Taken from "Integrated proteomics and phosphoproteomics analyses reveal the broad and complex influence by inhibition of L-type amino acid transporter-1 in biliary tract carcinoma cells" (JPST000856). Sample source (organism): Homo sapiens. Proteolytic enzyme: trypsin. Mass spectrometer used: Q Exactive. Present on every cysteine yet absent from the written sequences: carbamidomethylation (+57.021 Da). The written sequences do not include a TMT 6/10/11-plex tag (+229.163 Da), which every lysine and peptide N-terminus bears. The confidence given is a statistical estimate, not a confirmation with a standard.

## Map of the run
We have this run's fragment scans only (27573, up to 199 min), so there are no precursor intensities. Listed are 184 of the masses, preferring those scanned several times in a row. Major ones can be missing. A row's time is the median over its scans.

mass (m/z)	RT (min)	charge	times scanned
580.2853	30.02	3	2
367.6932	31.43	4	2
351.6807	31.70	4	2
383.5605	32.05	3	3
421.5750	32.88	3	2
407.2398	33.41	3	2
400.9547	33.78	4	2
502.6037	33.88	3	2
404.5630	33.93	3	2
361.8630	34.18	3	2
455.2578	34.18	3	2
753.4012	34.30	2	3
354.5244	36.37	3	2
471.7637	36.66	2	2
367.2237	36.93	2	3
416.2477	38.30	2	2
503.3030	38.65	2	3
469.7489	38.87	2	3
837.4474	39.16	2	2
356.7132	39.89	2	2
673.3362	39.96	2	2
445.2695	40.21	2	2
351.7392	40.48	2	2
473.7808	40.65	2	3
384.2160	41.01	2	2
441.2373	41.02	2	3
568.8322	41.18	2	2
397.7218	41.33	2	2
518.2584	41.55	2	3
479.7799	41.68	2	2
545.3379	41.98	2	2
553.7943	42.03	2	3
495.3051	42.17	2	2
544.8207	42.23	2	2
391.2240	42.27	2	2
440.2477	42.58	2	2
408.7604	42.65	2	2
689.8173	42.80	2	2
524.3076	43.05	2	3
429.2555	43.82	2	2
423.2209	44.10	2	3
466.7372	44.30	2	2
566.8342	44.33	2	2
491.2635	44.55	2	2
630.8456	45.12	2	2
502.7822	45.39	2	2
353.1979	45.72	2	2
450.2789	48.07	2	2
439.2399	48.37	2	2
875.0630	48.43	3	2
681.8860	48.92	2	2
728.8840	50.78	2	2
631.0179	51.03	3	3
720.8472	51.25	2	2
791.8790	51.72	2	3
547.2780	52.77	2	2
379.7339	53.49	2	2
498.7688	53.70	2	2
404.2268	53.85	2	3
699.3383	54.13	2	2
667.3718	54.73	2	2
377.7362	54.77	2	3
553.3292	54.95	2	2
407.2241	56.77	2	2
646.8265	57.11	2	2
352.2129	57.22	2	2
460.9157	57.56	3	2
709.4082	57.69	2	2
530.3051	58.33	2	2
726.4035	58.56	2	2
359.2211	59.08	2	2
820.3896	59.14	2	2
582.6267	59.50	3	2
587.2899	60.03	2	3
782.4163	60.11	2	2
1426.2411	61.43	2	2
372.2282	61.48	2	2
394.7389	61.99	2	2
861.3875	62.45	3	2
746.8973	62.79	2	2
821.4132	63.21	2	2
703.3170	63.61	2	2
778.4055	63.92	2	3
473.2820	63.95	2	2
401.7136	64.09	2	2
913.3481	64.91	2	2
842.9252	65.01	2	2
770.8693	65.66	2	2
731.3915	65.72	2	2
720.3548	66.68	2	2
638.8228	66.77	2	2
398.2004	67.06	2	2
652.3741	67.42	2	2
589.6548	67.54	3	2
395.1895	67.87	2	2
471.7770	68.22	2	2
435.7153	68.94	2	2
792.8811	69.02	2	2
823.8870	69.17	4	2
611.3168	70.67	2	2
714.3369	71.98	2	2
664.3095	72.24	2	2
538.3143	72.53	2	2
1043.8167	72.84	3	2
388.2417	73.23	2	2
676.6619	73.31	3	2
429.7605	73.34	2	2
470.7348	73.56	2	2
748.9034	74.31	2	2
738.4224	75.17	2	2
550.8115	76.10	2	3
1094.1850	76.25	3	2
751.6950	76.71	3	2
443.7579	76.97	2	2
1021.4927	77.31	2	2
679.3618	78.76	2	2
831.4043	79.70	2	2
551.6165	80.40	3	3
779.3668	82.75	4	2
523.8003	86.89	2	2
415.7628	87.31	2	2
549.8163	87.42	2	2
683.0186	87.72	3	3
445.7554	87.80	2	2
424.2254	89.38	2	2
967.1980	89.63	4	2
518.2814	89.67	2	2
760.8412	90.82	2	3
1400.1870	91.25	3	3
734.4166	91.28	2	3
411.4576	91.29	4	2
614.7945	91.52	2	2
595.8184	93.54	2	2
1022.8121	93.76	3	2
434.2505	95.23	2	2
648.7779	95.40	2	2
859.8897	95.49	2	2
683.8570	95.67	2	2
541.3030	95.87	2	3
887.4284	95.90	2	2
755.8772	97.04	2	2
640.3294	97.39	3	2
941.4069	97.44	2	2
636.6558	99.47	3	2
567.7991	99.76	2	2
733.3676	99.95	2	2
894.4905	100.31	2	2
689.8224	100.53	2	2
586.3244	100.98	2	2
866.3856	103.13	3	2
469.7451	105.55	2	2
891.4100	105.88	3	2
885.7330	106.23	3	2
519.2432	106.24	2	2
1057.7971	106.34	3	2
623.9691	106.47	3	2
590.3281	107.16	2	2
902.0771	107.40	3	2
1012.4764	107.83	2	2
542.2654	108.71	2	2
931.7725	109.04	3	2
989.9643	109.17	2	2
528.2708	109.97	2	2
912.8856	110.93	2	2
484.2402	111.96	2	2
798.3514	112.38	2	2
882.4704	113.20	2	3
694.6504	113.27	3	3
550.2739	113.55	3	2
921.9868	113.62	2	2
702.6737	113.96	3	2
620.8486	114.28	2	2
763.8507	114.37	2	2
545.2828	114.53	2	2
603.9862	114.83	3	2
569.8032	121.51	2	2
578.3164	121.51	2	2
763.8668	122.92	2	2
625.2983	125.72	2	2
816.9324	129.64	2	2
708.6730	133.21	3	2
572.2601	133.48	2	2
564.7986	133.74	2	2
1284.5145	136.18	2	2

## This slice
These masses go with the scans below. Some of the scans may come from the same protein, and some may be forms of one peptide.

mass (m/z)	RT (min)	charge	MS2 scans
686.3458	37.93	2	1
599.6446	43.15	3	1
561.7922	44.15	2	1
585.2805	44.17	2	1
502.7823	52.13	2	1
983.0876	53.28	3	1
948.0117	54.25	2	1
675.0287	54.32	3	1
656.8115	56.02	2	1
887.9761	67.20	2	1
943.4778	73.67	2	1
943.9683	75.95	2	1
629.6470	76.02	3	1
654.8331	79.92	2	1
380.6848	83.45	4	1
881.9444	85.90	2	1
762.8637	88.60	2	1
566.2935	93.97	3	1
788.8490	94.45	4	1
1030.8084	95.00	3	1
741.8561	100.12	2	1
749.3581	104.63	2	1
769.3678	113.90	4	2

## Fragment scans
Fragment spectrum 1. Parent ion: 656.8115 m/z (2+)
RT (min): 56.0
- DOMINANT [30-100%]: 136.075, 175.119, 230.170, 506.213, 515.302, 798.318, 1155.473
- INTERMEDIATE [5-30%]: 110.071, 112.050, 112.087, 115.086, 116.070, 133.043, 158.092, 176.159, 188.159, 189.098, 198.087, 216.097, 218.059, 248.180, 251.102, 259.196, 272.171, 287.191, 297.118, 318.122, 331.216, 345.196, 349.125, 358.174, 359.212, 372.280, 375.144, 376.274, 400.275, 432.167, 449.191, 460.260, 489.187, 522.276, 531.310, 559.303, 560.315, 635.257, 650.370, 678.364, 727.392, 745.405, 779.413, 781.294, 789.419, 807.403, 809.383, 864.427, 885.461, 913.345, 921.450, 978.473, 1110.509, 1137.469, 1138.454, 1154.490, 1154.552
Candidate sequences:
#1 GLDYEGGGCR, almost certain
From: Multifunctional procollagen lysine hydroxylase and glycosyltransferase LH3 (PLOD3, O60568)
Peak annotations: whole tag = 230.170 | b3 = 515.302 | y1 = 175.119 | y7 = 798.318 | y5 = 506.213 | Imm-Y = 136.075 | y1-NH3 = 158.092 | b1 = 287.191 | b4 = 678.364 | Imm-C(cam) = 133.043 | a2 = 372.280 | Imm-R-NH3 = 112.087 | b5 = 807.403 | a5 = 779.413 | y2-NH3 = 318.122 | b6 = 864.427 | b2 = 400.275 | b7 = 921.450 | y5-NH3 = 489.187 | y3-NH3 = 375.144 | a1 = 259.196 | y4-NH3 = 432.167 | int. GC = 218.059 | y6 = 635.257 | a4 = 650.370 | b8 = 978.473 | y8 = 913.345 | y4 = 449.191 | y7-NH3 = 781.294

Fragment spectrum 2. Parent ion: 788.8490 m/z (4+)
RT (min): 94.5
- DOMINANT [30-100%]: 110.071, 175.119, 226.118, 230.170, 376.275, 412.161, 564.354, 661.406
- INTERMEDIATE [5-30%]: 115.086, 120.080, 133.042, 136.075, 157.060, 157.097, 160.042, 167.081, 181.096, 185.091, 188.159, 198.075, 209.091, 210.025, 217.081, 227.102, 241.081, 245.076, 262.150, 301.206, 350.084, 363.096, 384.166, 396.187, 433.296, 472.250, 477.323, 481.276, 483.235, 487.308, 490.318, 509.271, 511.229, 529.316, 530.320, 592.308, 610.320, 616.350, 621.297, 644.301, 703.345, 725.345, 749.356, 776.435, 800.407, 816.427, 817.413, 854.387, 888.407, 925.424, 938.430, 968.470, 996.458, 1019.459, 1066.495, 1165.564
Candidate sequences: none found

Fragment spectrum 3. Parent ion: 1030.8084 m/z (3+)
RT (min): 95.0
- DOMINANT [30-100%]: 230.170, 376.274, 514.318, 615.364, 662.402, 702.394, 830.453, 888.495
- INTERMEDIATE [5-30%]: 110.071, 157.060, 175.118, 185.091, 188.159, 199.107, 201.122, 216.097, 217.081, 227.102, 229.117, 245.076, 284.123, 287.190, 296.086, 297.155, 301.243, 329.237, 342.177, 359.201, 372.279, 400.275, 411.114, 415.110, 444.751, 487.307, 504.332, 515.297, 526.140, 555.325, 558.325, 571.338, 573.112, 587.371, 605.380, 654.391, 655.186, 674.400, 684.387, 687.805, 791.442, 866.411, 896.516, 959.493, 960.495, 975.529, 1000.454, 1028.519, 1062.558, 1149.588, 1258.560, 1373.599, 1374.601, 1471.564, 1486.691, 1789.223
Candidate sequences:
#1 GLNTSQES[+79.9663]DDDILDESSSPEGTQK, almost certain
From: Rho guanine nucleotide exchange factor 16 (ARHGEF16, Q5VV41)
Peak annotations: whole tag = 230.170 | y6 = 888.495 | y4 = 662.402 | y1 = 376.274 | b6 = 830.453 | b4 = 615.364 | b5 = 702.394 | b3 = 514.318 | y2 = 504.332 | b11-H3PO4+i = 1374.601 | int. DE = 245.076 | int. DI-CO = 201.122 | y7 = 975.529 | y3 = 605.380 | b2 = 400.275 | y5 = 791.442 | int. DI = 229.117 | b11-H3PO4 = 1373.599 | b7+i = 960.495 | b5-H2O = 684.387 | int. PE = 227.102 | y9 = 1149.588 | int. PE-CO = 199.107 | y8 = 1062.558 | b7 = 959.493 | int. PEG = 284.123 | a2 = 372.279 | int. ES = 217.081 | int. SP = 185.091 | y3-H2O = 587.371 | y2-NH3 = 487.307 | y6^2 = 444.751 | b11 = 1471.564 | b10-H3PO4 = 1258.560 | b12-H3PO4 = 1486.691 | int. NT = 216.097 | a5 = 674.400 | b8-H3PO4 = 1028.519 | b1 = 287.190

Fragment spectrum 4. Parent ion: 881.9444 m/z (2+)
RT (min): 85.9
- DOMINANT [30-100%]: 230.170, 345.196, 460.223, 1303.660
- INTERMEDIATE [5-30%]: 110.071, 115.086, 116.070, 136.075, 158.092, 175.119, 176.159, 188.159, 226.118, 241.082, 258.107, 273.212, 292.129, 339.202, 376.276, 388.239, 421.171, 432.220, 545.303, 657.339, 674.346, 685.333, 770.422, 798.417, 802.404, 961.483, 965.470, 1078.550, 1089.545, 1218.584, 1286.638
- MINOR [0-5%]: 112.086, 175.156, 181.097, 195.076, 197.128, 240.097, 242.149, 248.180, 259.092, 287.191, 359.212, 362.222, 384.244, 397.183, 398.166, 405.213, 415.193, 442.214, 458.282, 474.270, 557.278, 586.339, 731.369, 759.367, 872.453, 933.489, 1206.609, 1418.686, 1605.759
Candidate sequences:
#1 DDPQLYQEIQER, almost certain
From: Rho guanine nucleotide exchange factor 16 (ARHGEF16, Q5VV41)
Peak annotations: b2 = 460.223 | y10 = 1303.660 | whole tag = 230.170 | b1 = 345.196 | y1 = 175.119 | b5 = 798.417 | b4 = 685.333 | int. PQ = 226.118 | Imm-Y = 136.075 | y4 = 545.303 | b6 = 961.483 | a4 = 657.339 | a5 = 770.422 | int. PQL = 339.202 | int. QE = 258.107 | y7 = 965.470 | y10-NH3 = 1286.638 | y1-NH3 = 158.092 | int. YQE = 421.171 | int. YQ = 292.129 | y8 = 1078.550 | y3 = 432.220 | b7 = 1089.545 | y6 = 802.404 | b8 = 1218.584 | y5 = 674.346 | Imm-R-NH3 = 112.086 | int. QL = 242.149 | int. QLY = 405.213 | a6 = 933.489 | b3 = 557.278 | y11 = 1418.686 | int. QE-H2O = 240.097 | y9 = 1206.609 | b2-H2O = 442.214 | y3-NH3 = 415.193 | int. PQLYQE = 759.367

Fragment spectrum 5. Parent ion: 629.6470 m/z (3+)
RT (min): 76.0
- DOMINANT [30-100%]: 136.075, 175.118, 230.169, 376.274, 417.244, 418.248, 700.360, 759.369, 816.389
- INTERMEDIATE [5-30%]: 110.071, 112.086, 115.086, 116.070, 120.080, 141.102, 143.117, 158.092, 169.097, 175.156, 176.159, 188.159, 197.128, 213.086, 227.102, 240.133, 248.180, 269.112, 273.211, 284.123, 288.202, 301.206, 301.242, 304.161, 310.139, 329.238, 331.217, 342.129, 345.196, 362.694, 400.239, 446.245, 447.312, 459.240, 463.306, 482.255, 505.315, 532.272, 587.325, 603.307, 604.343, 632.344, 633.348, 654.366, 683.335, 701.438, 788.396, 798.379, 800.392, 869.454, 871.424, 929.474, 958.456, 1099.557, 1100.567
Candidate sequences:
#1 TSPN[+0.9840]EGLSGNPADLER, highly likely
From: Plasma membrane calcium-transporting ATPase 1 (ATP2B1, P20020)
Peak annotations: whole tag = 230.169 | y1 = 175.118 | y6 = 700.360 | b2 = 418.248 | b6 = 816.389 | y3 = 417.244 | b5 = 759.369 | int. PAD = 284.123 | y9 = 958.456 | b1 = 331.217 | y5 = 603.307 | y1-NH3 = 158.092 | y8 = 871.424 | int. PA-CO = 141.102 | int. PA = 169.097 | y4 = 532.272 | b2-H2O = 400.239 | a6 = 788.396 | Imm-R-NH3 = 112.086 | int. PN[+0.9840] = 213.086 | y6-NH3 = 683.335 | b7 = 929.474 | int. PN[+0.9840]E = 342.129 | y2 = 304.161 | b6-H2O = 798.379

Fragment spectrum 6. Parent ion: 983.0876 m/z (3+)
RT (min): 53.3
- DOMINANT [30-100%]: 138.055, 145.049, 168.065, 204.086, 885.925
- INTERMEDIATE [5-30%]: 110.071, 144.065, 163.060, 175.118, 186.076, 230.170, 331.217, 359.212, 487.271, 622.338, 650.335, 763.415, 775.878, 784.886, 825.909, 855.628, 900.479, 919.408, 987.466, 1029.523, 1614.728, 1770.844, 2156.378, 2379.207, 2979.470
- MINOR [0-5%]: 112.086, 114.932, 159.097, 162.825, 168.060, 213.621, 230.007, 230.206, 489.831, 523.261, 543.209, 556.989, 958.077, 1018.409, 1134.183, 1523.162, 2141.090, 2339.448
Candidate sequences:
#1 EQYIHEN[+1378.4757]YSR picked at isotope +1, highly likely
From: Multifunctional procollagen lysine hydroxylase and glycosyltransferase LH3 (PLOD3, O60568)
Peak annotations: ox HexNAc fragment = 138.055 | ox HexNAc = 204.086 | Y1^2 = 885.925 | ox HexNAc-2H2O = 168.065 | b3 = 650.335 | whole tag = 230.170 | b2 = 487.271 | ox HexNAc-H2O = 186.076 | b4 = 763.415 | b1 = 359.212 | Y2^2 = 987.466 | y1 = 175.118 | a3 = 622.338 | ox HexNAc fragment = 144.065 | Y1 = 1770.844 | Imm-H = 110.071 | b6 = 1029.523 | a1 = 331.217 | b5 = 900.479 | Imm-R-NH3 = 112.086 | Y0^3 = 523.261

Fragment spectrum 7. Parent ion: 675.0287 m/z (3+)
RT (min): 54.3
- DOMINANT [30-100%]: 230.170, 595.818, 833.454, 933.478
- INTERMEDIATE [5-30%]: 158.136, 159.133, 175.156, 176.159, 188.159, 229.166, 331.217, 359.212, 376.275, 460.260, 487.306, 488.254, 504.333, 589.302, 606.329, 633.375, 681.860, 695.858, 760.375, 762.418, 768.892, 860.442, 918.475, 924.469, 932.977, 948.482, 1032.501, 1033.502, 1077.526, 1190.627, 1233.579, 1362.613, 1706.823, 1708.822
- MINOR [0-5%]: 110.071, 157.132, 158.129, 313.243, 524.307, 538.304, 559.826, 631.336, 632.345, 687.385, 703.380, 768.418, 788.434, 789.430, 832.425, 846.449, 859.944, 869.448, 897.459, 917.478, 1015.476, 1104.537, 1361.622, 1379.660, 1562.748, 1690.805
Candidate sequences:
#1 EETKEDAEEKQ, almost certain
From: Ran-specific GTPase-activating protein (RANBP1, P43487)
Peak annotations: whole tag = 230.170 | b6^2 = 595.818 | y5 = 833.454 | b1 = 359.212 | b2 = 488.254 | y2 = 504.333 | y3 = 633.375 | a1 = 331.217 | y6 = 948.482 | b8^2 = 695.858 | a2 = 460.260 | b3 = 589.302 | b6 = 1190.627 | y7 = 1077.526 | b9^2 = 760.375 | y4 = 762.418 | y2-NH3 = 487.306 | y9^2 = 768.418 | b5^2 = 538.304 | int. AEEK = 687.385 | b7^2 = 631.336 | int. TKED = 703.380

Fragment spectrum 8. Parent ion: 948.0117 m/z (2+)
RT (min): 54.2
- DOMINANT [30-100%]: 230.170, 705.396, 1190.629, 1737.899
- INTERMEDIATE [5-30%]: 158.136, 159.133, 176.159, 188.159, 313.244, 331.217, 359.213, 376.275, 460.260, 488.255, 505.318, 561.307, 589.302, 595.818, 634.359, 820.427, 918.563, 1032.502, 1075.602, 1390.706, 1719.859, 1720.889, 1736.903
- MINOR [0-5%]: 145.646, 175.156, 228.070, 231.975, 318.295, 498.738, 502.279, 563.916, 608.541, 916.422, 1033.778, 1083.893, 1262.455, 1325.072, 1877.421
Against scan 7, the neutral mass is about 128.06 Da lighter. The peaks in common include scan 7's b1, b2, b3, b6 and b6^2. Shifted by that mass: that scan's y2 to 376.275 (y1 here), y3 to 505.318 (y2 here), y4 to 634.359 (y3 here), y5 to 705.396 (y4 here), y6 to 820.427 (y5 here).
Candidate sequences:
#1 EETKEDAEEK, almost certain
From: Ran-specific GTPase-activating protein (RANBP1, P43487)
Peak annotations: whole tag = 230.170 | y4 = 705.396 | b6 = 1190.629 | y1 = 376.275 | y2 = 505.318 | b2 = 488.255 | a1 = 331.217 | b5 = 1075.602 | b8 = 1390.706 | b6^2 = 595.818 | y3 = 634.359 | a2 = 460.260 | y5 = 820.427 | b3 = 589.302 | b1 = 359.213 | a3 = 561.307

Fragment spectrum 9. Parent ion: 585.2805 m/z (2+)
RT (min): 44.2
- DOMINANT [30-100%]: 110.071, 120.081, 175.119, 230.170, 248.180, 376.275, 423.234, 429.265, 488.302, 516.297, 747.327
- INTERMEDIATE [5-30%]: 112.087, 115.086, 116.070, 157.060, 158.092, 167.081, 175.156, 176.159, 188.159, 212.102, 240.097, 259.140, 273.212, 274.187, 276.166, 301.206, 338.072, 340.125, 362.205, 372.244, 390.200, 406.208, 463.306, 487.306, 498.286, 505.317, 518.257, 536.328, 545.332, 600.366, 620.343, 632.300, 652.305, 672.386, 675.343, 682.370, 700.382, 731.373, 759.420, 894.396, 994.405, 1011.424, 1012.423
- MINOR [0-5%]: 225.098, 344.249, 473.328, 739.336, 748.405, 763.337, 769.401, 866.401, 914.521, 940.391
Candidate sequences:
#1 CQGGDFTR, almost certain
From: Peptidyl-prolyl cis-trans isomerase A (PPIA, P62937) (or a close relative)
Peak annotations: whole tag = 230.170 | b5 = 747.327 | y1 = 175.119 | Imm-F = 120.081 | y3 = 423.234 | y1-NH3 = 158.092 | b1 = 390.200 | a1 = 362.205 | y2-NH3 = 259.140 | b4 = 632.300 | Imm-R-NH3 = 112.087 | b2 = 518.257 | y6 = 652.305 | b6 = 894.396 | y3-NH3 = 406.208 | y2 = 276.166 | a6 = 866.401 | y7-NH3 = 763.337

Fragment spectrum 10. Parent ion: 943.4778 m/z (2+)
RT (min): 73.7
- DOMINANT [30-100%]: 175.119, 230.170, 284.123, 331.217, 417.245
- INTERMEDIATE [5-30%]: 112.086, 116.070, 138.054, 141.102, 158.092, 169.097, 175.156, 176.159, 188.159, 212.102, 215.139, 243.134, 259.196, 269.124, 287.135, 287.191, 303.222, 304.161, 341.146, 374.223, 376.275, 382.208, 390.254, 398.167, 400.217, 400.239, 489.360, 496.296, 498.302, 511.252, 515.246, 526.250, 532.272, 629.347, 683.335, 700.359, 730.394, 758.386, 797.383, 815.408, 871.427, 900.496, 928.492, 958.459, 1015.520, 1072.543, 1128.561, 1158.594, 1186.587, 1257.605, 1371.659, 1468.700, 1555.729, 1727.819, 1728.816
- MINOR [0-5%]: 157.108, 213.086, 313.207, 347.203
Against scan 5, this peptide measures about 0.98 Da lighter. Shared peaks include that scan's b1, y1, y2, y3, y4, y6, y8 and y9. Shifted by that mass: that scan's b5 to 758.386, b6 to 815.408, b7 to 928.492.
Candidate sequences:
#1 TSPNEGLSGNPADLER, almost certain
From: Plasma membrane calcium-transporting ATPase 1 (ATP2B1, P20020)
Peak annotations: whole tag = 230.170 | y3 = 417.245 | y1 = 175.119 | b1 = 331.217 | int. PAD = 284.123 | y6 = 700.359 | y11 = 1128.561 | a1 = 303.222 | b6 = 815.408 | a2 = 390.254 | b10 = 1186.587 | b5 = 758.386 | y14 = 1468.700 | a5 = 730.394 | b4 = 629.347 | a7 = 900.496 | y9 = 958.459 | y6-NH3 = 683.335 | b7 = 928.492 | int. PN = 212.102 | y1-NH3 = 158.092 | b2-H2O = 400.239 | y4 = 532.272 | y12 = 1257.605 | y8 = 871.427 | b9 = 1072.543 | int. PNEG = 398.167 | y15 = 1555.729 | int. PNE = 341.146 | int. LE = 243.134 | int. PA = 169.097 | y2 = 304.161 | int. PA-CO = 141.102 | int. LE-CO = 215.139 | y4-NH3 = 515.246 | a10 = 1158.594 | y2-NH3 = 287.135 | Imm-R-NH3 = 112.086 | b8 = 1015.520 | int. GNP = 269.124 | int. PADLE = 526.250 | int. PNEGL = 511.252 | y3-NH3 = 400.217 | y13 = 1371.659 | y1-H2O = 157.108

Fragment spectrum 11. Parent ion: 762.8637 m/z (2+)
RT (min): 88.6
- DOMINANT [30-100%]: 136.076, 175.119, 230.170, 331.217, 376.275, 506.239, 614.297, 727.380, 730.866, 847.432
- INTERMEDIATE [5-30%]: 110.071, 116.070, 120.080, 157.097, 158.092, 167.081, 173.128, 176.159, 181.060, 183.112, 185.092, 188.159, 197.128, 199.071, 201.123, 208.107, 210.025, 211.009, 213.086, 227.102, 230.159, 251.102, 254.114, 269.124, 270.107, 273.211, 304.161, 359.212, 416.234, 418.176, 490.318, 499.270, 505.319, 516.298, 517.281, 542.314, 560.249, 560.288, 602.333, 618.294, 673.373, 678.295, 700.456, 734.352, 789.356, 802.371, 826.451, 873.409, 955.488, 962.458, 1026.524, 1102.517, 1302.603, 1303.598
Candidate sequences:
#1 EGM[+15.9949]N[+0.9840]IVEAMER, almost certain
From: Peptidyl-prolyl cis-trans isomerase A (PPIA, P62937)
Peak annotations: whole tag = 230.170 | y7 = 847.432 | b4-CH4SO = 614.297 | y1 = 175.119 | prec-CH4SO^2 = 730.866 | b5-CH4SO = 727.380 | y4 = 506.239 | a1 = 331.217 | b1 = 359.212 | y1-NH3 = 158.092 | b6-CH4SO = 826.451 | b2 = 416.234 | b7-CH4SO = 955.488 | y8 = 962.458 | y10-CH4SO = 1102.517 | b4 = 678.295 | b8-CH4SO = 1026.524 | b3-CH4SO = 499.270 | y6 = 734.352 | y3-NH3 = 418.176 | y2 = 304.161

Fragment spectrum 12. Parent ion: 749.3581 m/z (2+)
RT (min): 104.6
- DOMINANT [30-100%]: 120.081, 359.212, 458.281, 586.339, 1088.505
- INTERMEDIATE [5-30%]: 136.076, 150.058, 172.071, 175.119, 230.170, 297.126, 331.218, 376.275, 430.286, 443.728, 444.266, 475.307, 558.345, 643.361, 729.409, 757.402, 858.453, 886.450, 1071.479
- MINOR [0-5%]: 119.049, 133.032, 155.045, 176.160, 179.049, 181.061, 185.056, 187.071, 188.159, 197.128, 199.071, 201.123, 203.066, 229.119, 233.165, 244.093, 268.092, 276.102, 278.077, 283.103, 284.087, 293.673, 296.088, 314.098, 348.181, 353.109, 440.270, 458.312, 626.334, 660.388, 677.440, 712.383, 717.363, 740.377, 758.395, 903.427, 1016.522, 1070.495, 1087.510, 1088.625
Candidate sequences:
#1 EVQGNESDLFM, almost certain
From: Macrophage-capping protein (CAPG, P40121)
Peak annotations: Imm-F = 120.081 | b8 = 1088.505 | b2 = 458.281 | b3 = 586.339 | b1 = 359.212 | b5 = 757.402 | whole tag = 230.170 | b4 = 643.361 | a2 = 430.286 | b6 = 886.450 | a1 = 331.218 | a3 = 558.345 | a5 = 729.409 | int. GN = 172.071 | y1 = 150.058 | b8-NH3 = 1071.479 | y2 = 297.126 | a6 = 858.453 | b8-H2O = 1070.495 | int. DL-CO = 201.123 | int. NE = 244.093 | b2-H2O = 440.270 | int. SD-H2O = 185.056 | b5-NH3 = 740.377 | int. DL = 229.119 | b4-NH3 = 626.334 | int. SD = 203.066

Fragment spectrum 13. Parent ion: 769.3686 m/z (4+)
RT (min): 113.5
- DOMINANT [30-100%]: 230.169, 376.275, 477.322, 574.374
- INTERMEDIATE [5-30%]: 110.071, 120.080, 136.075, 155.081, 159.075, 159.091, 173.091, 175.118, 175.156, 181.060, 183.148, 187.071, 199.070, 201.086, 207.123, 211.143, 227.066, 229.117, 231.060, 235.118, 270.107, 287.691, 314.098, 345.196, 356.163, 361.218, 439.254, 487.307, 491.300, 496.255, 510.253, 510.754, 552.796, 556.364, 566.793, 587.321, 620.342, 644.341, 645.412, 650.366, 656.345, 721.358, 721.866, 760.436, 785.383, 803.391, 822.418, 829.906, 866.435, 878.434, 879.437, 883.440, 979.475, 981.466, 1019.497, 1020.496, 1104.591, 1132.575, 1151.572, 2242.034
Candidate sequences:
#1 IEDS[+79.9663]EPHIPLIDDTDAEDDAPTK, highly likely
From: Plasma membrane calcium-transporting ATPase 1 (ATP2B1, P20020)
Peak annotations: y3 = 574.374 | y1 = 376.275 | y2 = 477.322 | whole tag = 230.169 | b5-H3PO4 = 785.383 | int. IP = 211.143 | int. IP-CO = 183.148 | Imm-H = 110.071 | b3 = 587.321 | b7-H3PO4^2+i = 510.754 | b7-H3PO4 = 1019.497 | int. PH-CO = 207.123 | b7-H3PO4^2 = 510.253 | int. ID = 229.117 | y4 = 645.412 | int. PLID = 439.254 | int. DA-CO = 159.075 | y3^2 = 287.691 | b4-H3PO4 = 656.345 | int. DD = 231.060 | b8-H3PO4 = 1132.575 | b8-H3PO4^2 = 566.793 | int. AE-CO = 173.091 | int. DA = 187.071 | int. PH = 235.118 | y3-H2O = 556.364 | y5 = 760.436 | int. AE = 201.086

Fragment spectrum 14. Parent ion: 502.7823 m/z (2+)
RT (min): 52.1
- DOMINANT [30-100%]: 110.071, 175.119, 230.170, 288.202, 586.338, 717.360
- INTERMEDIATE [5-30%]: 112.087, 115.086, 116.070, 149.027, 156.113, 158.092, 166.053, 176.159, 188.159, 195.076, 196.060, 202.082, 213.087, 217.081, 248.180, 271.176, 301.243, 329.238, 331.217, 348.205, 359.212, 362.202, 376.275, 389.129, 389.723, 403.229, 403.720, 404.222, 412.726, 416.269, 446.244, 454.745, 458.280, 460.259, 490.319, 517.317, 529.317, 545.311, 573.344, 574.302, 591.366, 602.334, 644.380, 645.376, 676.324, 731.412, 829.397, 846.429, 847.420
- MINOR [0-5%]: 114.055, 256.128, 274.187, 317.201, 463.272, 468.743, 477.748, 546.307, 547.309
Candidate sequences:
#1 VSEGDLR, almost certain
From: Replication factor C subunit 4 (RFC4, P35249)
Peak annotations: y2 = 288.202 | whole tag = 230.170 | y1 = 175.119 | b5 = 717.360 | y1-NH3 = 158.092 | b4 = 602.334 | b1 = 329.238 | a1 = 301.243 | y2-NH3 = 271.176 | Imm-R-NH3 = 112.087 | b3 = 545.311 | b2 = 416.269 | int. SEGD = 389.129 | a3 = 517.317 | y3 = 403.229 | y6 = 676.324

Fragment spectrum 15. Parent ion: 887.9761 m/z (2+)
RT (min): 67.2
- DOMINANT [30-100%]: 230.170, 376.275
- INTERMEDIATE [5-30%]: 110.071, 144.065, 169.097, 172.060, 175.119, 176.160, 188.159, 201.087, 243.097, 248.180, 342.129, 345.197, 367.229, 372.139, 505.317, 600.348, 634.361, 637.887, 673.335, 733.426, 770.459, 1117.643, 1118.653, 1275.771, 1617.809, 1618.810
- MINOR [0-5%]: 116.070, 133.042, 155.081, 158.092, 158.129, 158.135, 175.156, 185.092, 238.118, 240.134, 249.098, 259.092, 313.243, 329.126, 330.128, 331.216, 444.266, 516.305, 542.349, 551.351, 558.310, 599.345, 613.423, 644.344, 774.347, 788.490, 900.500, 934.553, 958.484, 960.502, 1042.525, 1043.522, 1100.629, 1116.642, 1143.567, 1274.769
Candidate sequences: unknown

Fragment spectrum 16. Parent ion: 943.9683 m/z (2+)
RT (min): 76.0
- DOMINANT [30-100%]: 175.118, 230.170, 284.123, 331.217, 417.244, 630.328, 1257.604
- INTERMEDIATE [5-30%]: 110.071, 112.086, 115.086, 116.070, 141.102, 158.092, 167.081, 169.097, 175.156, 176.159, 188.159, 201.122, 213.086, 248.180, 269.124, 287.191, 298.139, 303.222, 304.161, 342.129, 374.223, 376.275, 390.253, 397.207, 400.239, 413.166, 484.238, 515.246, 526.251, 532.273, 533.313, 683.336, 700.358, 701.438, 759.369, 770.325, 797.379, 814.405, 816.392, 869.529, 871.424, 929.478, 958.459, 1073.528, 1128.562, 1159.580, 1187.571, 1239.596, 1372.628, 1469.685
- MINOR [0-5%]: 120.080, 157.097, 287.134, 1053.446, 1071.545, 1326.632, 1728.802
Same neutral mass as scan 5, in a different charge state and at about the same time. The peaks in common include scan 5's b7, y1, y2, y3, y4, y6, y8 and y9.
Candidate sequences:
#1 TSPN[+0.9840]EGLSGNPADLER, almost certain
From: Plasma membrane calcium-transporting ATPase 1 (ATP2B1, P20020)
Peak annotations: whole tag = 230.170 | y3 = 417.244 | y1 = 175.118 | b4 = 630.328 | b1 = 331.217 | y12 = 1257.604 | int. PAD = 284.123 | a1 = 303.222 | y11 = 1128.562 | a2 = 390.253 | y6 = 700.358 | b6 = 816.392 | b10 = 1187.571 | y14 = 1469.685 | int. PN[+0.9840]E = 342.129 | b5 = 759.369 | int. PA-CO = 141.102 | y12-H2O = 1239.596 | y6-NH3 = 683.336 | y9 = 958.459 | y4 = 532.273 | y13 = 1372.628 | int. PN[+0.9840] = 213.086 | b2-H2O = 400.239 | y7-NH3 = 797.379 | int. PADLE = 526.251 | y1-NH3 = 158.092 | y8 = 871.424 | int. GNP = 269.124 | a10 = 1159.580 | Imm-R-NH3 = 112.086 | y2 = 304.161 | y4-NH3 = 515.246 | y7 = 814.405 | int. PA = 169.097 | b7 = 929.478 | int. LS = 201.122 | int. PADL = 397.207 | b9 = 1073.528 | y10 = 1071.545 | y2-NH3 = 287.134

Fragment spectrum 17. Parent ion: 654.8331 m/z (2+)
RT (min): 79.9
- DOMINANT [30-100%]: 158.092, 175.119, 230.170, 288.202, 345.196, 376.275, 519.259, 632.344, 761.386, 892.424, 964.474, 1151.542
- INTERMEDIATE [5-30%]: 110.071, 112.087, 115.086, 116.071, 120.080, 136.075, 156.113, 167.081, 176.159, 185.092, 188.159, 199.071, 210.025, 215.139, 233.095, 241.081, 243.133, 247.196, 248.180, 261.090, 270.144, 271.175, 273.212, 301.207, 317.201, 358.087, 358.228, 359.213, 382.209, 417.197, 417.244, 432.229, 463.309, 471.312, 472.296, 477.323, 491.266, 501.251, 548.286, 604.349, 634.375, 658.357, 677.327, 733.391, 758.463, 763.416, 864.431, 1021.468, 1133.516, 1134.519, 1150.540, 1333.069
Candidate sequences:
#1 DSSIEMELR, highly likely
From: MAX gene-associated protein (MGA, Q8IWI9)
Peak annotations: b5 = 761.386 | y1 = 175.119 | y2 = 288.202 | whole tag = 230.170 | b3 = 519.259 | y8 = 964.474 | y1-NH3 = 158.092 | b4 = 632.344 | b6 = 892.424 | b1 = 345.196 | y2-NH3 = 271.175 | y4 = 548.286 | b7 = 1021.468 | a4 = 604.349 | a5 = 733.391 | b2 = 432.229 | a3 = 491.266 | Imm-R-NH3 = 112.087 | b3-H2O = 501.251 | int. EM = 261.090 | int. IE-CO = 215.139 | y3 = 417.244 | int. SSIE = 417.197 | a6 = 864.431 | int. IE = 243.133 | y5 = 677.327 | int. EM-CO = 233.095 | a1 = 317.201

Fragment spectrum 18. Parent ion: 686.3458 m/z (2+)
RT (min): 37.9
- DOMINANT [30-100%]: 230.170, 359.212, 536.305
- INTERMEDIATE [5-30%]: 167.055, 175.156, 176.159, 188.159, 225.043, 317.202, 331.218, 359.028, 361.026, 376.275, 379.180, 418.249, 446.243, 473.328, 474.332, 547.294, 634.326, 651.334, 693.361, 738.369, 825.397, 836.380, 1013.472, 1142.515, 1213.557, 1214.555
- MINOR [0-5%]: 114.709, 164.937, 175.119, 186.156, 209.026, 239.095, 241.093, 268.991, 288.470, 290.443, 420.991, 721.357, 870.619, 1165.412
Candidate sequences:
#1 ESTSSDCK, almost certain
From: Zinc finger protein 609 (ZNF609, O15014)
Peak annotations: whole tag = 230.170 | y2 = 536.305 | b1 = 359.212 | b6 = 836.380 | a1 = 331.218 | y1 = 376.275 | a2 = 418.249 | b3 = 547.294 | b2 = 446.243 | b4 = 634.326 | y7 = 1013.472 | y5 = 825.397 | y3 = 651.334 | a5 = 693.361 | y4 = 738.369 | b5 = 721.357

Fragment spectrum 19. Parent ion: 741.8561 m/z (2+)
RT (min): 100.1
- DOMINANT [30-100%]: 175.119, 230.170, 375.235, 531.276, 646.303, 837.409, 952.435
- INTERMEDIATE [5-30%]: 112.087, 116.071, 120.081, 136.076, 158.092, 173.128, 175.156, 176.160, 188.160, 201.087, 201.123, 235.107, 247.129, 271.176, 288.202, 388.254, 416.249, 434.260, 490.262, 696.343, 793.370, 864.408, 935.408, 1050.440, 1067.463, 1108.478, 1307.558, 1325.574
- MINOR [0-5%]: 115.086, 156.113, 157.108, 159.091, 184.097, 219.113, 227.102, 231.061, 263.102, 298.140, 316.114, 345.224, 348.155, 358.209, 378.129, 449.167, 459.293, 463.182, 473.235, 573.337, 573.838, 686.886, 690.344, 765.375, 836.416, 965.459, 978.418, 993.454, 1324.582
Candidate sequences: none found

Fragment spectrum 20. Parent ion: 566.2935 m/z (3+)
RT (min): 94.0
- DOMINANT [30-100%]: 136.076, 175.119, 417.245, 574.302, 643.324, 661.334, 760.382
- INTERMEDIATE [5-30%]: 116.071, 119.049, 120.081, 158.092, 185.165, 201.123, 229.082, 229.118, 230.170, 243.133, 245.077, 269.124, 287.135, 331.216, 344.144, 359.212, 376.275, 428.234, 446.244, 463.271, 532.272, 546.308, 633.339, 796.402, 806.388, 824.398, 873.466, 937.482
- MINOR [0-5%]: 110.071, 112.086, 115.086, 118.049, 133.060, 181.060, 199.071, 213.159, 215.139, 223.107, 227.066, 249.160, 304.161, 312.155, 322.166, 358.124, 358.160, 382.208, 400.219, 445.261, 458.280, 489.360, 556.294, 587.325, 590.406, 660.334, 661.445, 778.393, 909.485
Candidate sequences:
#1 ESQSYLVEDLER, almost certain
From: Apoptosis-associated speck-like protein containing a CARD (PYCARD, Q9ULZ3)
Peak annotations: Imm-Y = 136.076 | b4 = 661.334 | b3 = 574.302 | y1 = 175.119 | b4-H2O = 643.324 | y3 = 417.245 | y6 = 760.382 | b5 = 824.398 | whole tag = 230.170 | a4 = 633.339 | a5 = 796.402 | b1 = 359.212 | y7 = 873.466 | b2 = 446.244 | y4 = 532.272 | a3 = 546.308 | int. VE-CO = 201.123 | int. VED = 344.144 | y2-NH3 = 287.135 | int. VE = 229.118 | b5-H2O = 806.388 | int. LV-CO = 185.165 | a1 = 331.216 | int. LE = 243.133 | y1-NH3 = 158.092 | b2-H2O = 428.234 | int. ED = 245.077 | b6 = 937.482 | int. EDL = 358.160 | int. LE-CO = 215.139 | y2 = 304.161 | Imm-R-NH3 = 112.086 | a6 = 909.485 | b3-H2O = 556.294 | int. LV = 213.159 | y3-NH3 = 400.219 | int. ED-H2O = 227.066

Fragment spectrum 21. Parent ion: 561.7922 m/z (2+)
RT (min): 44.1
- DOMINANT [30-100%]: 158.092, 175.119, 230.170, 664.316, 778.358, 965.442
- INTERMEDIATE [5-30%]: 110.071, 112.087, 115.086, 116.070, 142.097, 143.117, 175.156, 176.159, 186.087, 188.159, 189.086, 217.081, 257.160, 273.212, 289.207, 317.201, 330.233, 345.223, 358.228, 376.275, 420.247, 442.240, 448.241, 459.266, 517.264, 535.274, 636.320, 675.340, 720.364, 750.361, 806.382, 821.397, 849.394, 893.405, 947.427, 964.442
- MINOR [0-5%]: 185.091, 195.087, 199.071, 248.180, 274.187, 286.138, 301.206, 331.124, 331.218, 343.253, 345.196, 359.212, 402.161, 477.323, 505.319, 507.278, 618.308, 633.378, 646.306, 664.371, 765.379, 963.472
Candidate sequences:
#1 SMSENAVR, almost certain
From: Mitochondrial fission factor (MFF, Q9GZY8)
Peak annotations: whole tag = 230.170 | y1 = 175.119 | b5 = 778.358 | b4 = 664.316 | y1-NH3 = 158.092 | b3 = 535.274 | y4 = 459.266 | b6 = 849.394 | b1 = 317.201 | b2 = 448.241 | a6 = 821.397 | Imm-R-NH3 = 112.087 | y2-NH3 = 257.160 | a5 = 750.361 | a4 = 636.320 | a1 = 289.207 | y6 = 675.340 | b3-H2O = 517.264 | int. SE = 217.081 | y7 = 806.382 | int. SE-CO = 189.086 | y4-NH3 = 442.240 | a2 = 420.247 | y3 = 345.223 | int. NA = 186.087 | int. SENA = 402.161 | a3 = 507.278 | int. SEN = 331.124 | int. SE-H2O = 199.071 | y2 = 274.187 | b4-H2O = 646.306

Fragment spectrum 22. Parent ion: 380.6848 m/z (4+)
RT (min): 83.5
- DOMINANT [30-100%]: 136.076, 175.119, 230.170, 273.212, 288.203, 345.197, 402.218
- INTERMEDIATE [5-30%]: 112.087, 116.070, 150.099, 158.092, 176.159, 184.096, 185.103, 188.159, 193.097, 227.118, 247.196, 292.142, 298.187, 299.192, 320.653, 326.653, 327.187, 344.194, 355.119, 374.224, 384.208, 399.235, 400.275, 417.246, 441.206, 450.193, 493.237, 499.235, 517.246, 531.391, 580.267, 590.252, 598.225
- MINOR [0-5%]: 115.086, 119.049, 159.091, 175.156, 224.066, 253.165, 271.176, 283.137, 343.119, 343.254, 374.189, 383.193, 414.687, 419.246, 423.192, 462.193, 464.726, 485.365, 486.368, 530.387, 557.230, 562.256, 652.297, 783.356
Candidate sequences: none found

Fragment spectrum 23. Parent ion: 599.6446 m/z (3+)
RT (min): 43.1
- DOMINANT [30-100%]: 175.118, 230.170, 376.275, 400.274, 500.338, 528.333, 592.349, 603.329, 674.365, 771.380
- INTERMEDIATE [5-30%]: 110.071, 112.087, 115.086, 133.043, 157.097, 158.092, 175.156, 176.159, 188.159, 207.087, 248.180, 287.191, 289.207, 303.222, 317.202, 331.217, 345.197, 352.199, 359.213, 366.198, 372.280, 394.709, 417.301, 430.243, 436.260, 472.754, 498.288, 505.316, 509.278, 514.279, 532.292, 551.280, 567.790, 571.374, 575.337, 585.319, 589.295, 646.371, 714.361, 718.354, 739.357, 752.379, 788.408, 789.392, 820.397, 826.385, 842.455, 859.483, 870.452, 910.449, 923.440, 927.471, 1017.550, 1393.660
Candidate sequences:
#1 ERSEGVGTCSEK, almost certain
From: Zinc finger protein 609 (ZNF609, O15014)
Peak annotations: whole tag = 230.170 | y1 = 376.275 | y3 = 592.349 | b5-NH3 = 771.380 | y2 = 505.316 | Imm-C(cam) = 133.043 | b3-NH3 = 585.319 | y4 = 752.379 | b4-NH3 = 714.361 | y6 = 910.449 | Imm-R-NH3 = 112.087 | y9-H2O^2 = 589.295 | a1 = 331.217 | b7-NH3 = 927.471 | b5^2 = 394.709 | b6-NH3 = 870.452 | b5 = 788.408 | b1 = 359.213 | b2-NH3 = 498.288 | b4^2 = 366.198 | b7^2 = 472.754

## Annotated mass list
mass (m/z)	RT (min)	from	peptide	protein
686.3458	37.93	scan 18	ESTSSDCK	ZNF609
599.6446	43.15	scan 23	ERSEGVGTCSEK	ZNF609
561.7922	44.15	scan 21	SMSENAVR	MFF
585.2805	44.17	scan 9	CQGGDFTR	PPIA (or a close relative)
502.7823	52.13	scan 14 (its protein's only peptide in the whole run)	VSEGDLR	RFC4 (rests on one peptide)
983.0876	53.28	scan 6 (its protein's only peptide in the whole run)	EQYIHEN[+1378.4757]YSR picked at isotope +1	PLOD3 (rests on one peptide)
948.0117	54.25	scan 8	EETKEDAEEK	RANBP1
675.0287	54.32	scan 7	EETKEDAEEKQ	RANBP1
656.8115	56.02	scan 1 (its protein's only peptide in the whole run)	GLDYEGGGCR	PLOD3 (rests on one peptide)
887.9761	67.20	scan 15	unknown	-
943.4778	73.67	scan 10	TSPNEGLSGNPADLER	ATP2B1
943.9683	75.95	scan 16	TSPN[+0.9840]EGLSGNPADLER	ATP2B1
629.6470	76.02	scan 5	TSPN[+0.9840]EGLSGNPADLER	ATP2B1
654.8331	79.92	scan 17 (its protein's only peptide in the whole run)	DSSIEMELR	MGA (rests on one peptide)
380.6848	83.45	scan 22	unknown	-
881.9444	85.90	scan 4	DDPQLYQEIQER	ARHGEF16
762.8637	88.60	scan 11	EGM[+15.9949]N[+0.9840]IVEAMER	PPIA
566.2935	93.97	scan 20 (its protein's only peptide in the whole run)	ESQSYLVEDLER	PYCARD (rests on one peptide)
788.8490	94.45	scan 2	unknown	-
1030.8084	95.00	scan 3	GLNTSQES[+79.9663]DDDILDESSSPEGTQK	ARHGEF16
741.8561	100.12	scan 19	unknown	-
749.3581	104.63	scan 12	EVQGNESDLFM	CAPG
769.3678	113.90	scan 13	IEDS[+79.9663]EPHIPLIDDTDAEDDAPTK	ATP2B1

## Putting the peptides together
- Scans 1 and 6: 2 peptides of Multifunctional procollagen lysine hydroxylase and glycosyltransferase LH3 (PLOD3, O60568). These scans cover residues 542-551 and 683-692 of its 738 residues.
- Scans 3 and 4: 2 peptides of Rho guanine nucleotide exchange factor 16 (ARHGEF16, Q5VV41). These scans cover residues 211-246 of its 709 residues.
- Scans 5, 10, 13 and 16: 2 peptides of Plasma membrane calcium-transporting ATPase 1 (ATP2B1, P20020). These scans cover residues 65-80 and 1152-1174 of its 1220 residues.
- Scans 7 and 8: 2 peptides of Ran-specific GTPase-activating protein (RANBP1, P43487). These scans cover residues 191-201 of its 201 residues.
- Scans 9 and 11: 2 peptides of Peptidyl-prolyl cis-trans isomerase A (PPIA, P62937). These scans cover residues 62-69 and 134-144 of its 165 residues. 1 of the peptides could also come from a close relative.
- Scans 18 and 23: 2 peptides of Zinc finger protein 609 (ZNF609, O15014). These scans cover residues 170-181 and 1185-1192 of its 1411 residues.